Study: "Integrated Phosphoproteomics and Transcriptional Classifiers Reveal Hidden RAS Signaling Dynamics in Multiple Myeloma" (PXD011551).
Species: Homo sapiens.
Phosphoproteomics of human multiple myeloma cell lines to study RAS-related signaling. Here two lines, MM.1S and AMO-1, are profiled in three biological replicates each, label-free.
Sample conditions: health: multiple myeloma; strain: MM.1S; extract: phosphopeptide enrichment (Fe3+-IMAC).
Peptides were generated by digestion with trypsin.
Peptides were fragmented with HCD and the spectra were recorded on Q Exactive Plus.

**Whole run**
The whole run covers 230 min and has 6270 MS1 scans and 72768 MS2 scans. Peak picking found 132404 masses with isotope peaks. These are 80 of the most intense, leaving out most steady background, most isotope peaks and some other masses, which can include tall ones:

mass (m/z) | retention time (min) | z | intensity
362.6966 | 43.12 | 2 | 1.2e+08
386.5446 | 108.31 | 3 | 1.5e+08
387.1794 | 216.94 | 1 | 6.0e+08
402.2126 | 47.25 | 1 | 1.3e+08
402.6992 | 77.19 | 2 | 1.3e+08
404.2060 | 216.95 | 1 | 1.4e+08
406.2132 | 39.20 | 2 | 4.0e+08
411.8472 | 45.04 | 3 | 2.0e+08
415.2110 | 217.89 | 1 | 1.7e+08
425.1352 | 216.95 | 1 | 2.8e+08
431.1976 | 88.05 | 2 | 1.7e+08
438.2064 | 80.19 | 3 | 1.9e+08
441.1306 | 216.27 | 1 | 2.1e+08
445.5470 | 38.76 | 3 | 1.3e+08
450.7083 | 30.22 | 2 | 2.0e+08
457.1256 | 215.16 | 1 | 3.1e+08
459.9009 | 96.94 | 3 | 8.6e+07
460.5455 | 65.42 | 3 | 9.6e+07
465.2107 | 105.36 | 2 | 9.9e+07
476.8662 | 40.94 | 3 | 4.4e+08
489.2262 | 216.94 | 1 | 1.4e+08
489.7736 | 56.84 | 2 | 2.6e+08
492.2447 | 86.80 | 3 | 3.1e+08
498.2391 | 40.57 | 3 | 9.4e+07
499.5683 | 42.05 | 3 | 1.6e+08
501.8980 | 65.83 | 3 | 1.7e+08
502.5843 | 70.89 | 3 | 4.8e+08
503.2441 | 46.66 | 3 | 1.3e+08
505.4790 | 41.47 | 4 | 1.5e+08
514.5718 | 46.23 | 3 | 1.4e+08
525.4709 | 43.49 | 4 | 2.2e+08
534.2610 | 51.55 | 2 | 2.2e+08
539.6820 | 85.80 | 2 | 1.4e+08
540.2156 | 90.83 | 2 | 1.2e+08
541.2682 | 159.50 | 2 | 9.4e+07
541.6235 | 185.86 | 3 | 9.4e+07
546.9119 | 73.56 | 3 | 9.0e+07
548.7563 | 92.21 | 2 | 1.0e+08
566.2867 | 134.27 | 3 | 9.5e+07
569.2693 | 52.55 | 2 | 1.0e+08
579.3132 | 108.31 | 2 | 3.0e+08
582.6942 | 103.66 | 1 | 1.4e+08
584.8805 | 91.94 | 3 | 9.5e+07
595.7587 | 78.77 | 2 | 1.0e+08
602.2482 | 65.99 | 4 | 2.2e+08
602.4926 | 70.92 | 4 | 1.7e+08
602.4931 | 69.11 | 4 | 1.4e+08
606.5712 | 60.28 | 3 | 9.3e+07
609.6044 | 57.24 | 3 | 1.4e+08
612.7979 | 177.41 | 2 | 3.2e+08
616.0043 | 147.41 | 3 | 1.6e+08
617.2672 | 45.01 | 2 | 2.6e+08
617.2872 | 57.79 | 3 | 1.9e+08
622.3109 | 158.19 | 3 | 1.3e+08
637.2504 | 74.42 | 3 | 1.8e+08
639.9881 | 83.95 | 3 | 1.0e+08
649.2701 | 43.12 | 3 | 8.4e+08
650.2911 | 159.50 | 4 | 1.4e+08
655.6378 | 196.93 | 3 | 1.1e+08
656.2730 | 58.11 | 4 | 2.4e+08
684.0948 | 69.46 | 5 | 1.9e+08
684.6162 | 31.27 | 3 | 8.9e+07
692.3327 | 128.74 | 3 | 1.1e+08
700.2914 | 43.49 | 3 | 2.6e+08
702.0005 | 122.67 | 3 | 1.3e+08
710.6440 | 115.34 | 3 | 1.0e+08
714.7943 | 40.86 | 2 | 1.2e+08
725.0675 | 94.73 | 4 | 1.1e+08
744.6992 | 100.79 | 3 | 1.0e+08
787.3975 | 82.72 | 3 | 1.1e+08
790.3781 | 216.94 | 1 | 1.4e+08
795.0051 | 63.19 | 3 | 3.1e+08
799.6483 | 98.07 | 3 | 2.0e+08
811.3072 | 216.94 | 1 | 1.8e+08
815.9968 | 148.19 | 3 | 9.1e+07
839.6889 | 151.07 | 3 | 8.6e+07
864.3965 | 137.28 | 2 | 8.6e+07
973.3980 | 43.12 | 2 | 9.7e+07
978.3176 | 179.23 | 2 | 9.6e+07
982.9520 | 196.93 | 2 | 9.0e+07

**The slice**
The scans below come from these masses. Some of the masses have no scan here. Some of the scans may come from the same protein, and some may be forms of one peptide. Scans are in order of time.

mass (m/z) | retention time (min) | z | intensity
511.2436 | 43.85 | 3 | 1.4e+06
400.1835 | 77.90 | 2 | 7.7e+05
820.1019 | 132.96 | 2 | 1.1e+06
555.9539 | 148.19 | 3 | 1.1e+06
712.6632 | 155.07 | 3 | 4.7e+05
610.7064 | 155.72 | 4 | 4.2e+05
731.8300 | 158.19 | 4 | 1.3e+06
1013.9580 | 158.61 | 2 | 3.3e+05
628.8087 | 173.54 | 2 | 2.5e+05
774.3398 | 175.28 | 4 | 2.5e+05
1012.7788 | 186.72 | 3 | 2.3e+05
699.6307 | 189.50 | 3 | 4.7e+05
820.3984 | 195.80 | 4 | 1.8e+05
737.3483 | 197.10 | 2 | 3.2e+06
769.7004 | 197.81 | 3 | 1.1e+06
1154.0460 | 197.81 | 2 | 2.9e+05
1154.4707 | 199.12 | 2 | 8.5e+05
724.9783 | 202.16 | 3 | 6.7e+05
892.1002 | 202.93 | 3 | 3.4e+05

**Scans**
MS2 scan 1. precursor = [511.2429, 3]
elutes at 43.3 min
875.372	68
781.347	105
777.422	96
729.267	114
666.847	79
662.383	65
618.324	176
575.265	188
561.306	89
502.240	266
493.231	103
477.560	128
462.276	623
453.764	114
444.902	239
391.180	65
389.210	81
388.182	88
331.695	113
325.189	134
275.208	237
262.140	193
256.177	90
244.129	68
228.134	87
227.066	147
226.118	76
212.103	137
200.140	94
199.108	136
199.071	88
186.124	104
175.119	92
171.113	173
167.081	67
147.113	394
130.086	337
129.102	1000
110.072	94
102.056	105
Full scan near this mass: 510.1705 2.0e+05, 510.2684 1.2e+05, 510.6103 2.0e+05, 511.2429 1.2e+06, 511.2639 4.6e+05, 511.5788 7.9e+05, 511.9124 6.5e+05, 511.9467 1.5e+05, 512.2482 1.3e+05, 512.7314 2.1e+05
Ranking:
#1 TPNLVKHS[+79.9663]PSEDK [secure, 99%]
Labelled peaks: 102.056 -> immonium E | 110.072 -> immonium H | 129.102 -> y1-H2O | 130.086 -> y1-NH3 | 147.113 -> y1 | 171.113 -> a2 | 199.108 -> b2 | 244.129 -> y2-H2O | 262.140 -> y2 | 325.189 -> PNL internal | 391.180 -> y3 | 477.560 -> y12+++ | 561.306 -> y10-H3PO4++ | 575.265 -> y5 | 618.324 -> y11-H3PO4++ | 666.847 -> y12-H3PO4++ | 781.347 -> y7-H3PO4

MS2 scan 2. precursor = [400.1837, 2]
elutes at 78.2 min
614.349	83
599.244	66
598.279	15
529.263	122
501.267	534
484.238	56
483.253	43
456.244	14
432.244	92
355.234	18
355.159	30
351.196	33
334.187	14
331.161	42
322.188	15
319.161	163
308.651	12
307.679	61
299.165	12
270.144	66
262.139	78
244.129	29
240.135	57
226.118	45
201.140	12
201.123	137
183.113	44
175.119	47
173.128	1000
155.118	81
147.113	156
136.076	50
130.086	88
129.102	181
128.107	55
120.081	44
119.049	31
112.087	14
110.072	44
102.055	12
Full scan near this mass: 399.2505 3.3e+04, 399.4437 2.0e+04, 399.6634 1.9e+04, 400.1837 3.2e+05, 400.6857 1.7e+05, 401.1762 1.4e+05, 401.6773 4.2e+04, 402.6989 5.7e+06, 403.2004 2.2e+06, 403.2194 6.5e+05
Ranking:
#1 SLS[+79.9663]LGDK [secure, 99%]
Labelled peaks: 129.102 -> y1-H2O | 130.086 -> y1-NH3 | 147.113 -> y1 | 173.128 -> a2 | 183.113 -> b2-H2O | 201.123 -> b2 | 244.129 -> y2-H2O | 262.139 -> y2 | 270.144 -> b3-H3PO4 | 307.679 -> y6-H3PO4++ | 319.161 -> y3 | 351.196 -> p-H3PO4++ | 432.244 -> y4 | 501.267 -> y5-H3PO4 | 599.244 -> y5 | 614.349 -> y6-H3PO4

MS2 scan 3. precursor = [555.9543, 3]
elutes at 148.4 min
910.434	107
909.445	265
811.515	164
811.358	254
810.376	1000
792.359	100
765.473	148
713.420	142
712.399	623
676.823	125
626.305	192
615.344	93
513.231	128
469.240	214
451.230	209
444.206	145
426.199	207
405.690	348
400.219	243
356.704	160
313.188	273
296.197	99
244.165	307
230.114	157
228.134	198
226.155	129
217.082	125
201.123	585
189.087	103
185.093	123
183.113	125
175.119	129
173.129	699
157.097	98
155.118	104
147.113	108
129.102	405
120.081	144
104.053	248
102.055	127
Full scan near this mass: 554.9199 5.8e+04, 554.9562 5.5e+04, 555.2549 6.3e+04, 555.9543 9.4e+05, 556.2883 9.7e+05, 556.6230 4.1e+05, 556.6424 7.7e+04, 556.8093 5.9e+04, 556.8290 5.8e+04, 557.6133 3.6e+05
Ranking:
#1 LSLSEGGLVPSSKS[+79.9663]PK [probable, 95%]
Labelled peaks: 102.055 -> immonium E | 129.102 -> y1-H2O | 147.113 -> y1 | 157.097 -> y3-H3PO4++ | 173.129 -> a2 | 183.113 -> b2-H2O | 185.093 -> PS internal | 189.087 -> SE-CO internal | 201.123 -> b2 | 217.082 -> SE internal | 226.155 -> y2-H2O | 228.134 -> GGL internal | 244.165 -> y2 | 296.197 -> b3-H2O | 313.188 -> y3-H3PO4 | 356.704 -> y7-H3PO4++ | 400.219 -> PSSK internal | 405.690 -> y7++ | 615.344 -> y6-H3PO4 | 676.823 -> y13++ | 712.399 -> y7-H3PO4 | 792.359 -> y7-H2O | 810.376 -> y7 | 909.445 -> y8

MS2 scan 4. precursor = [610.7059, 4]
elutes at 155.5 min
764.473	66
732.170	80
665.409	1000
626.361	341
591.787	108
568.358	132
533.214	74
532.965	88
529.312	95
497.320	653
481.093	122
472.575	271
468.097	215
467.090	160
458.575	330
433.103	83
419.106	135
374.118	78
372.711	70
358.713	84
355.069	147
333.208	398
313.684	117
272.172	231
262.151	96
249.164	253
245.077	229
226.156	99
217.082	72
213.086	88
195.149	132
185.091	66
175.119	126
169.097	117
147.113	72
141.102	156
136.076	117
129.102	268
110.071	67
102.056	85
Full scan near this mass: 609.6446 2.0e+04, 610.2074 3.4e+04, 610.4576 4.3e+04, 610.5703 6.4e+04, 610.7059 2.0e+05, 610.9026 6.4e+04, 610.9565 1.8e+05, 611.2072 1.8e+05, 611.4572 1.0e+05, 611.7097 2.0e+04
Ranking: unidentified

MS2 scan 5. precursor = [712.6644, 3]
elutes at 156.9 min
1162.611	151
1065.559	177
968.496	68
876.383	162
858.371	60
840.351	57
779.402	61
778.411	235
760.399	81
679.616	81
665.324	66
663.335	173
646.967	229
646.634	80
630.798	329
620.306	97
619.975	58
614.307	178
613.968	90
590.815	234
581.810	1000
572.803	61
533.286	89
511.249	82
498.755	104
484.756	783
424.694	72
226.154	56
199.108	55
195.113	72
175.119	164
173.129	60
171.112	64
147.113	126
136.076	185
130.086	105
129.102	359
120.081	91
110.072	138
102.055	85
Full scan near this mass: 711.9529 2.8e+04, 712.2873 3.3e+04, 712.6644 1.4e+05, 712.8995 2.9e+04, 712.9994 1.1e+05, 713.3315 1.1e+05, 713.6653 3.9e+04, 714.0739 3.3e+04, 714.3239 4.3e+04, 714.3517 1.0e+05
Ranking:
#1 TPKDS[+79.9663]PGIPPS[+79.9663]AGAHQLFR [probable, 85%]
Labelled peaks: 110.072 -> immonium H | 120.081 -> immonium F | 171.112 -> a2 | 175.119 -> y1 | 195.113 -> PP internal | 199.108 -> b2 | 226.154 -> PK internal | 484.756 -> y9-H3PO4++ | 511.249 -> b5-H3PO4 | 533.286 -> y10-H3PO4++ | 581.810 -> y11-H3PO4++ | 630.798 -> y11++ | 665.324 -> b7-H3PO4 | 778.411 -> b8-H3PO4 | 858.371 -> b8-H2O | 876.383 -> b8 | 968.496 -> y9-H3PO4 | 1065.559 -> y10-H3PO4 | 1162.611 -> y11-H3PO4

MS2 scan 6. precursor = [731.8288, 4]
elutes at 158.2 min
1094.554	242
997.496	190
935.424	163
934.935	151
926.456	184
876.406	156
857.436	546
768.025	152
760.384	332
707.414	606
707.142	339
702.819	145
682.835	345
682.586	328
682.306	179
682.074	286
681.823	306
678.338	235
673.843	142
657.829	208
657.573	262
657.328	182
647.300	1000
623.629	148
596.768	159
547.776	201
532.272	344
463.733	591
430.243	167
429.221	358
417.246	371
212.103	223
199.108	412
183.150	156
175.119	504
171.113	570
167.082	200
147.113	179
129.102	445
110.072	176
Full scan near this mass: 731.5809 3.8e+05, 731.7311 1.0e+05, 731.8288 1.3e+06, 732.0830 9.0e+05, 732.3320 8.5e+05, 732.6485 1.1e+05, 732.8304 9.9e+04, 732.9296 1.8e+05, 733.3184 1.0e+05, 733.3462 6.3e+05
Ranking:
#1 TPNLVKHS[+79.9663]PSEDKMSPAS[+79.9663]PIDDIER via the M+1 peak [probable, 85%]
Labelled peaks: 110.072 -> immonium H | 171.113 -> a2 | 175.119 -> y1 | 199.108 -> b2 | 212.103 -> PN internal | 417.246 -> y3 | 429.221 -> y7++ | 430.243 -> b8-H3PO4++ | 463.733 -> y8-H3PO4++ | 532.272 -> y4 | 547.776 -> y10-H3PO4++ | 596.768 -> y10++ | 647.300 -> y5 | 760.384 -> y6 | 857.436 -> y7 | 926.456 -> y8-H3PO4 | 934.935 -> y17-H3PO4++ | 997.496 -> y9-H3PO4 | 1094.554 -> y10-H3PO4

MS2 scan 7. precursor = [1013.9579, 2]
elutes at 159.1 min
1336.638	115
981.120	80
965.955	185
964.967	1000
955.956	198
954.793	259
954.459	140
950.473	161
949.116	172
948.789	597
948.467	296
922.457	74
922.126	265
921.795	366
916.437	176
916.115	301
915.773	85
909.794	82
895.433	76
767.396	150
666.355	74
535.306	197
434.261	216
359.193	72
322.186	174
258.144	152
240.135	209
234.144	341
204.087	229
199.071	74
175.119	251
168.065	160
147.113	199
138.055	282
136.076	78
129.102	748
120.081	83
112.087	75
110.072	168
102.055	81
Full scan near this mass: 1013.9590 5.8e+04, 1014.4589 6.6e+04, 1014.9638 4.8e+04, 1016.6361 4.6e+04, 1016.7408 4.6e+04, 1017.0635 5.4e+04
Ranking:
#1 KETSFGSS[+79.9663]ENITMTSLSK [uncertain, 45%]
#2 KETSFGS[+79.9663]SENITMTSLSK [outside chance, 30%]
#3 KETS[+79.9663]FGSSENITMTSLSK [outside chance, 20%]
Localization is not certain.
Labelled peaks (first sequence): 102.055 -> immonium E | 120.081 -> immonium F | 129.102 -> y1-H2O | 147.113 -> y1 | 234.144 -> y2 | 240.135 -> b2-H2O | 258.144 -> b2 | 359.193 -> b3 | 434.261 -> y4 | 535.306 -> y5 | 666.355 -> y6 | 767.396 -> y7 | 964.967 -> p-H3PO4++ | 1336.638 -> y13-H3PO4

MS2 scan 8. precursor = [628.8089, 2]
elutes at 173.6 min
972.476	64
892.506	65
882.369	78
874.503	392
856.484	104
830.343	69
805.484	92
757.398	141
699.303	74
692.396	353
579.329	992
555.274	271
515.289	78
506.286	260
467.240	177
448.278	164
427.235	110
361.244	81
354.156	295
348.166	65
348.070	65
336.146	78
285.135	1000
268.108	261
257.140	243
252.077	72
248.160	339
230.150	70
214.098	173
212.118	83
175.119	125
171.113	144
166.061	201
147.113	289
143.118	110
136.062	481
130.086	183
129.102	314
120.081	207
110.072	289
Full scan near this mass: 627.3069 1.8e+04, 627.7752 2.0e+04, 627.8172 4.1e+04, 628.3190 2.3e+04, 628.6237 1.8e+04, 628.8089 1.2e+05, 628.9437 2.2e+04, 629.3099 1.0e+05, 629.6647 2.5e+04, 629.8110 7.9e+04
Ranking:
#1 FHS[+79.9663]LPFSLTK [secure, 99%]
Labelled peaks: 110.072 -> immonium H | 120.081 -> immonium F | 129.102 -> y1-H2O | 130.086 -> y1-NH3 | 147.113 -> y1 | 230.150 -> y2-H2O | 248.160 -> y2 | 257.140 -> a2 | 285.135 -> b2 | 354.156 -> b3-H3PO4 | 361.244 -> y3 | 448.278 -> y4 | 467.240 -> b4-H3PO4 | 506.286 -> y9-H3PO4++ | 555.274 -> y9++ | 692.396 -> y6 | 805.484 -> y7 | 874.503 -> y8-H3PO4 | 972.476 -> y8

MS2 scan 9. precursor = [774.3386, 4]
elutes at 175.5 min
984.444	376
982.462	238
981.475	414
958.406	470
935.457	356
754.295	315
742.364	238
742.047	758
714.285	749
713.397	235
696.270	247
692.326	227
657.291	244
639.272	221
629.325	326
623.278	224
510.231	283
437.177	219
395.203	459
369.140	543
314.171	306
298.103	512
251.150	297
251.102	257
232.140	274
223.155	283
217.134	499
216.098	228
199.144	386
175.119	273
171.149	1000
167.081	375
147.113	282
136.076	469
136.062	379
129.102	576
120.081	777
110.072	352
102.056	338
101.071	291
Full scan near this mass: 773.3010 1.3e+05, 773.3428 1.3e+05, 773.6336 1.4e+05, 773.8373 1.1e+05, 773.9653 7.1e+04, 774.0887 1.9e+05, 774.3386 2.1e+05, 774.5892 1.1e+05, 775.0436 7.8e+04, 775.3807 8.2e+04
Ranking:
#1 HISESC[+57.0215]PFPS[+79.9663]PGGQLAEVHSVS[+79.9663]PEQGAK via the M+2 peak [outside chance, 35%]
#2 HISESC[+57.0215]PFPSPGGQLAEVHS[+79.9663]VS[+79.9663]PEQGAK via the M+2 peak [outside chance, 10%]
#3 HISESC[+57.0215]PFPS[+79.9663]PGGQLAEVHS[+79.9663]VSPEQGAK via the M+2 peak [outside chance, 10%]
Localization is not certain.
Labelled peaks (first sequence): 101.071 -> immonium Q | 102.056 -> immonium E | 110.072 -> immonium H | 120.081 -> immonium F | 129.102 -> y1-H2O | 147.113 -> y1 | 223.155 -> a2 | 251.150 -> b2 | 314.171 -> LAE internal | 629.325 -> y6 | 696.270 -> b6-H2O | 714.285 -> b6 | 958.406 -> b8

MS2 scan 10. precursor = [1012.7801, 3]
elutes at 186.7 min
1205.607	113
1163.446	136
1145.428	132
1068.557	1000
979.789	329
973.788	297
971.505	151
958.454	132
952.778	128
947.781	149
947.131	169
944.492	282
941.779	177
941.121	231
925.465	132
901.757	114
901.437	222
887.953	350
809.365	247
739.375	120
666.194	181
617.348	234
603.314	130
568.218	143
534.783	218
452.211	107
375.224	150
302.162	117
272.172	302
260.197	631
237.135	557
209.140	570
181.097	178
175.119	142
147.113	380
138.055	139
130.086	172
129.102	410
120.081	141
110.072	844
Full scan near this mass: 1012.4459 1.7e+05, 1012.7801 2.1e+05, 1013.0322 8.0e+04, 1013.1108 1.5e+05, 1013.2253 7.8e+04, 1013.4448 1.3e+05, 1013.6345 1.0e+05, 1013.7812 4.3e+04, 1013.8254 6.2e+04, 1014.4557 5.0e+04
Ranking:
#1 HVM[+15.9949]S[+79.9663]DS[+79.9663]SLDLPTVSGQHPPAADIEDLK via the M+1 peak [uncertain, 40%]
#2 HVM[+15.9949]S[+79.9663]DSS[+79.9663]LDLPTVSGQHPPAADIEDLK via the M+1 peak [uncertain, 40%]
#3 HVM[+15.9949]SDS[+79.9663]S[+79.9663]LDLPTVSGQHPPAADIEDLK via the M+1 peak [outside chance, 5%]
Localization is not certain.
Labelled peaks (first sequence): 110.072 -> immonium H | 129.102 -> y1-H2O | 130.086 -> y1-NH3 | 147.113 -> y1 | 209.140 -> a2 | 237.135 -> b2 | 260.197 -> y2 | 375.224 -> y3 | 452.211 -> PPAAD internal | 534.783 -> y10++ | 568.218 -> b5-H3PO4 | 603.314 -> y11++ | 617.348 -> y5 | 666.194 -> b5 | 739.375 -> y14++ | 887.953 -> y17++ | 944.492 -> y18++ | 971.505 -> y9 | 979.789 -> p-H3PO4+++ | 1068.557 -> y10 | 1163.446 -> b10-H3PO4 | 1205.607 -> y11

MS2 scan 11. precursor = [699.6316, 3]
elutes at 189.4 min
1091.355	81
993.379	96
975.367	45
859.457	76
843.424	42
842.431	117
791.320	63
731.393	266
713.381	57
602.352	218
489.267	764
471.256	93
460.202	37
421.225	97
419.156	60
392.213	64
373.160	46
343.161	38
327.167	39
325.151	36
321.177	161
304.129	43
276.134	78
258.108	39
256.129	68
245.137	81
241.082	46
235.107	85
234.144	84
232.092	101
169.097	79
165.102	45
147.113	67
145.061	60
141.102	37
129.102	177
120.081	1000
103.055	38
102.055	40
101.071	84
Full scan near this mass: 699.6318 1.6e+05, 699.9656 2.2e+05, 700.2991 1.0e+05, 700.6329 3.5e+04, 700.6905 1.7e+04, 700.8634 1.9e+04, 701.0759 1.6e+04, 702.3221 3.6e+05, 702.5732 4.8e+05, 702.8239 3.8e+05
Ranking:
#1 SGSLDDS[+79.9663]FSDFQELPASSK [favoured, 75%]
#2 SGSLDDSFS[+79.9663]DFQELPASSK [outside chance, 25%]
Localization is not certain.
Labelled peaks (first sequence): 101.071 -> immonium Q | 102.055 -> immonium E | 120.081 -> immonium F | 129.102 -> y1-H2O | 141.102 -> PA-CO internal | 145.061 -> b2 | 147.113 -> y1 | 169.097 -> PA internal | 232.092 -> b3 | 234.144 -> y2 | 235.107 -> FS internal | 245.137 -> y5++ | 256.129 -> PAS internal | 258.108 -> QE internal | 276.134 -> FQ internal | 321.177 -> y3 | 327.167 -> b4-H2O | 343.161 -> PASS internal | 392.213 -> y4 | 421.225 -> y8-H2O++ | 460.202 -> b5 | 471.256 -> y5-H2O | 489.267 -> y5 | 602.352 -> y6 | 713.381 -> y7-H2O | 731.393 -> y7 | 791.320 -> b8-H3PO4 | 842.431 -> y8-NH3 | 859.457 -> y8 | 993.379 -> b10-H3PO4 | 1091.355 -> b10

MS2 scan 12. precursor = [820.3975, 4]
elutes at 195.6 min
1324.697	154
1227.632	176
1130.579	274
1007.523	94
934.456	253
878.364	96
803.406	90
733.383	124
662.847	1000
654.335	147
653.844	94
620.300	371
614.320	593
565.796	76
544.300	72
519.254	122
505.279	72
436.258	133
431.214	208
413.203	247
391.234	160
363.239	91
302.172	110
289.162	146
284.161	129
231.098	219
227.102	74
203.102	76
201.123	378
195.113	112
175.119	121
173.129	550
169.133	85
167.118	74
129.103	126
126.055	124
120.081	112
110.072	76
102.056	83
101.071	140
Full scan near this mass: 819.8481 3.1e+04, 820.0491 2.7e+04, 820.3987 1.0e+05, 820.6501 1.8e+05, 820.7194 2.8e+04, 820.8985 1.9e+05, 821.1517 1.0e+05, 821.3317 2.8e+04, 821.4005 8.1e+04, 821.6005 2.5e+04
Ranking:
#1 SLTEISTDFDRSS[+79.9663]PPLQPPPVNSLTTENR [uncertain, 55%]
#2 SLTEISTDFDRS[+79.9663]SPPLQPPPVNSLTTENR [outside chance, 15%]
#3 SLTEIS[+79.9663]TDFDRSSPPLQPPPVNSLTTENR [outside chance, 10%]
#4 SLTEIST[+79.9663]DFDRSSPPLQPPPVNSLTTENR [outside chance, 5%]
Localization is not certain.
Labelled peaks (first sequence): 101.071 -> immonium Q | 102.056 -> immonium E | 120.081 -> immonium F | 167.118 -> PP-CO internal | 173.129 -> a2 | 175.119 -> y1 | 195.113 -> PP internal | 201.123 -> b2 | 203.102 -> TT internal | 231.098 -> TE internal | 284.161 -> b3-H2O | 289.162 -> y2 | 302.172 -> b3 | 391.234 -> PPPV internal | 413.203 -> b4-H2O | 431.214 -> b4 | 436.258 -> PPLQ internal | 505.279 -> PPPVN internal | 519.254 -> y4 | 544.300 -> b5 | 565.796 -> y10++ | 614.320 -> y11++ | 620.300 -> y5 | 653.844 -> y12-H2O++ | 654.335 -> y12-NH3++ | 662.847 -> y12++ | 733.383 -> y6 | 934.456 -> y8 | 1130.579 -> y10 | 1227.632 -> y11 | 1324.697 -> y12

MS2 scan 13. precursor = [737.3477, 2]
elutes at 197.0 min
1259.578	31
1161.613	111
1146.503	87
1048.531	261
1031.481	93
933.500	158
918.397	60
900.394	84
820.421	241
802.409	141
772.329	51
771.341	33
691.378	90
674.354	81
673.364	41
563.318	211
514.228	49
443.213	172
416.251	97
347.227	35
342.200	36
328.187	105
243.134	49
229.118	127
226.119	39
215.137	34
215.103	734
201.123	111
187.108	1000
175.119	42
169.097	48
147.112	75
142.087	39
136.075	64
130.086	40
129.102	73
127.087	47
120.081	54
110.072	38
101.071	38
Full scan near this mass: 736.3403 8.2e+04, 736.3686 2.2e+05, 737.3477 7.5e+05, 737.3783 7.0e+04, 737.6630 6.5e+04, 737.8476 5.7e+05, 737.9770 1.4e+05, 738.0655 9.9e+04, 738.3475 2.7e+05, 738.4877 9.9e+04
Ranking:
#1 DVLDIEQFS[+79.9663]TVK [probable, 95%]
Labelled peaks: 101.071 -> immonium Q | 120.081 -> immonium F | 129.102 -> y1-H2O | 130.086 -> y1-NH3 | 147.112 -> y1 | 187.108 -> a2 | 201.123 -> TV internal | 215.103 -> b2 | 215.137 -> IE-CO internal | 229.118 -> LD internal | 243.134 -> IE internal | 328.187 -> b3 | 342.200 -> LDI internal | 347.227 -> y3 | 416.251 -> y4-H3PO4 | 443.213 -> b4 | 514.228 -> y4 | 563.318 -> y5-H3PO4 | 691.378 -> y6-H3PO4 | 771.341 -> y6-H2O | 772.329 -> y6-NH3 | 820.421 -> y7-H3PO4 | 900.394 -> y7-H2O | 918.397 -> y7 | 933.500 -> y8-H3PO4 | 1031.481 -> y8 | 1048.531 -> y9-H3PO4 | 1146.503 -> y9 | 1161.613 -> y10-H3PO4 | 1259.578 -> y10

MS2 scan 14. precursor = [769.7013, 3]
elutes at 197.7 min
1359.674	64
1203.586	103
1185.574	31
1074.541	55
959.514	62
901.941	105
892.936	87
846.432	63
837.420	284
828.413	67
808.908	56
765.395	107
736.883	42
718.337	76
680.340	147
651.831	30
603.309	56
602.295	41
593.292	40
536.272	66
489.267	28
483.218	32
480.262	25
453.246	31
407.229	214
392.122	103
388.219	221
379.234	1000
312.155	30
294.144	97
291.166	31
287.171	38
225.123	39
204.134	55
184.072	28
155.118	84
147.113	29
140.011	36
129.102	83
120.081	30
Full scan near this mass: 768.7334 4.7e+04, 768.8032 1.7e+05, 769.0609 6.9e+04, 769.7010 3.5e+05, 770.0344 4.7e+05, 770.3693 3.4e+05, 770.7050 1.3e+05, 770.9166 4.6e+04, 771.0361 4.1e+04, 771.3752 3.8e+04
Ranking:
#1 [-17.0265]-QLS[+79.9663]LEGSGLGVEDLKDNTPSGK [secure, 99%]
Labelled peaks: 129.102 -> y1-H2O | 147.113 -> y1 | 204.134 -> y2 | 225.123 -> b2 | 291.166 -> y3 | 294.144 -> b3-H3PO4 | 388.219 -> y4 | 392.122 -> b3 | 407.229 -> b4-H3PO4 | 480.262 -> y9++ | 489.267 -> y5 | 536.272 -> b5-H3PO4 | 593.292 -> b6-H3PO4 | 602.295 -> y11++ | 603.309 -> y6 | 651.831 -> y12++ | 680.340 -> y13++ | 718.337 -> y7 | 736.883 -> y14++ | 765.395 -> y15++ | 808.908 -> y16++ | 828.413 -> y8-H2O | 837.420 -> y17++ | 846.432 -> y8 | 892.936 -> y18-H2O++ | 901.941 -> y18++ | 959.514 -> y9 | 1074.541 -> y10 | 1185.574 -> y11-H2O | 1203.586 -> y11 | 1359.674 -> y13

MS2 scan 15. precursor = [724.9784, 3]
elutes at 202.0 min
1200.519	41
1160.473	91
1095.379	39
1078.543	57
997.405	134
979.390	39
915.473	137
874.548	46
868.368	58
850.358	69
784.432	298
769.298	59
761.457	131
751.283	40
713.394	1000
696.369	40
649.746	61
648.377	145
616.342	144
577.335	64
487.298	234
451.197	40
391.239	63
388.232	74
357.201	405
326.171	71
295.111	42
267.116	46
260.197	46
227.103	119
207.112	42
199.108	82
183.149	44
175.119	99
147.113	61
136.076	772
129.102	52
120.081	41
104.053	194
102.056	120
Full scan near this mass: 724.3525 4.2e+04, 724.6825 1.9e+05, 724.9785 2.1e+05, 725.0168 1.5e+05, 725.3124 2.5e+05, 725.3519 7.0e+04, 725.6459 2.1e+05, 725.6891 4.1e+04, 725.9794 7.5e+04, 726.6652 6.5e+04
Ranking:
#1 AYS[+79.9663]FC[+57.0215]GTVEYMAPEVVNR [favoured, 70%]
#2 AYSFC[+57.0215]GT[+79.9663]VEYMAPEVVNR [outside chance, 30%]
Localization is not certain.
Labelled peaks (first sequence): 102.056 -> immonium E | 104.053 -> immonium M | 120.081 -> immonium F | 136.076 -> immonium Y | 175.119 -> y1 | 199.108 -> PE-CO internal | 207.112 -> a2 | 227.103 -> PE internal | 267.116 -> YM-CO internal | 295.111 -> YM internal | 326.171 -> PEV internal | 357.201 -> y6++ | 388.232 -> y3 | 451.197 -> b4-H3PO4 | 487.298 -> y4 | 616.342 -> y5 | 696.369 -> y6-NH3 | 713.394 -> y6 | 769.298 -> b7-H3PO4 | 784.432 -> y7 | 868.368 -> b8-H3PO4 | 915.473 -> y8 | 997.405 -> b9-H3PO4 | 1078.543 -> y9 | 1095.379 -> b9 | 1160.473 -> b10-H3PO4

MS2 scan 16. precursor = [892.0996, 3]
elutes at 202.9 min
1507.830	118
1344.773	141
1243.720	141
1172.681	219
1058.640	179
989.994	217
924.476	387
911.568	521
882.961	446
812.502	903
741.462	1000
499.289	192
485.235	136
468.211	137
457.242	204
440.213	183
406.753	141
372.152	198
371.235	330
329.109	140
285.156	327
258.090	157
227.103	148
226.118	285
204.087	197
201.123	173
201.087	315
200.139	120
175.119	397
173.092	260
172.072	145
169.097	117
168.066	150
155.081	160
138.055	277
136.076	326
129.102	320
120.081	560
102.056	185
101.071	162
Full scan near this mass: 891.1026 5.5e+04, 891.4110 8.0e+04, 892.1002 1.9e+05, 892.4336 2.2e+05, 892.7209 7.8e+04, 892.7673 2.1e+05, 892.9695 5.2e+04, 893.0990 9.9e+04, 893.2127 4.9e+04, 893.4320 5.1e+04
Ranking:
#1 AENGLLMT[+79.9663]PC[+57.0215]YTANFVAPEVLKR [secure, 99%]
Labelled peaks: 102.056 -> immonium E | 120.081 -> immonium F | 136.076 -> immonium Y | 169.097 -> AP internal | 172.072 -> NG internal | 173.092 -> a2 | 175.119 -> y1 | 200.139 -> y3-NH3++ | 201.087 -> b2 | 227.103 -> PE internal | 258.090 -> PC[+57.0215] internal | 285.156 -> NGL internal | 371.235 -> y6++ | 372.152 -> b4 | 406.753 -> y7++ | 457.242 -> a5 | 468.211 -> b5-NH3 | 485.235 -> b5 | 741.462 -> y6 | 812.502 -> y7 | 882.961 -> y15++ | 911.568 -> y8 | 924.476 -> y16-H3PO4++ | 989.994 -> y17-H3PO4++ | 1058.640 -> y9 | 1172.681 -> y10 | 1243.720 -> y11 | 1344.773 -> y12 | 1507.830 -> y13

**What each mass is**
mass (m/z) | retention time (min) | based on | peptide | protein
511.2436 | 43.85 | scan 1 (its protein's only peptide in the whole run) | TPNLVKHS[+79.9663]PSEDK | EAF2 (rests on one peptide)
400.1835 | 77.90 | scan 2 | SLS[+79.9663]LGDK | SYNRG
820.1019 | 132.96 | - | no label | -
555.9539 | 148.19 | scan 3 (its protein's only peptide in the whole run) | LSLSEGGLVPSSKS[+79.9663]PK | CHMP7 (rests on one peptide)
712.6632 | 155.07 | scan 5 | TPKDS[+79.9663]PGIPPS[+79.9663]AGAHQLFR | RPS6KA1
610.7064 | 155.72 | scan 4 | no label | -
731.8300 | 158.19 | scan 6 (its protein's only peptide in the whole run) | TPNLVKHS[+79.9663]PSEDKMSPAS[+79.9663]PIDDIER via the M+1 peak | EAF2 (rests on one peptide)
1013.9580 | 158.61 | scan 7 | KETSFGSS[+79.9663]ENITMTSLSK (site uncertain) | SYNRG
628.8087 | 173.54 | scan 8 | FHS[+79.9663]LPFSLTK | CYLD
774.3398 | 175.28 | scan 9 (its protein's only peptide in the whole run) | HISESC[+57.0215]PFPS[+79.9663]PGGQLAEVHSVS[+79.9663]PEQGAK via the M+2 peak (only a guess) | DDX59, if the peptide is right (rests on one peptide)
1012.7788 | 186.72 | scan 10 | HVM[+15.9949]S[+79.9663]DS[+79.9663]SLDLPTVSGQHPPAADIEDLK via the M+1 peak (site uncertain) | SYNRG
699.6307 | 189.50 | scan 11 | SGSLDDS[+79.9663]FSDFQELPASSK (site uncertain) | SYNRG
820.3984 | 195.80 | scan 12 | SLTEISTDFDRSS[+79.9663]PPLQPPPVNSLTTENR (site uncertain) | CYLD
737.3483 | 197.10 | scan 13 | DVLDIEQFS[+79.9663]TVK | GRK6 (or a close relative)
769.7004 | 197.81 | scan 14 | [-17.0265]-QLS[+79.9663]LEGSGLGVEDLKDNTPSGK | SYNRG
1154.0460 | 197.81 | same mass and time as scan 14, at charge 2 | [-17.0265]-QLS[+79.9663]LEGSGLGVEDLKDNTPSGK | SYNRG
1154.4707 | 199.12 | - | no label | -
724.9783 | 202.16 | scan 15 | AYS[+79.9663]FC[+57.0215]GTVEYMAPEVVNR (site uncertain) | RPS6KA1 (or a close relative)
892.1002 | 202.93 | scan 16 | AENGLLMT[+79.9663]PC[+57.0215]YTANFVAPEVLKR | RPS6KA1 (or a close relative)

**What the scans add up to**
- Scans 1 and 6: 2 peptides of ELL-associated factor 2 (EAF2, Q96CJ1). These scans cover residues 137-161 of its 260 residues.
- Scans 2, 7, 10, 11 and 14: 5 peptides of Synergin gamma (SYNRG, Q9UMZ2). These scans cover residues 467-485, 750-771, 849-875, 929-946 and 1073-1079 of its 1314 residues.
- Scans 5, 15 and 16: 3 peptides of Ribosomal protein S6 kinase alpha-1 (RPS6KA1, Q15418). These scans cover residues 219-236, 359-377 and 566-588 of its 735 residues. 2 of the peptides could also come from a close relative.
- Scans 8 and 12: 2 peptides of Ubiquitin carboxyl-terminal hydrolase CYLD (CYLD, Q9NQC7). These scans cover residues 387-425 of its 956 residues.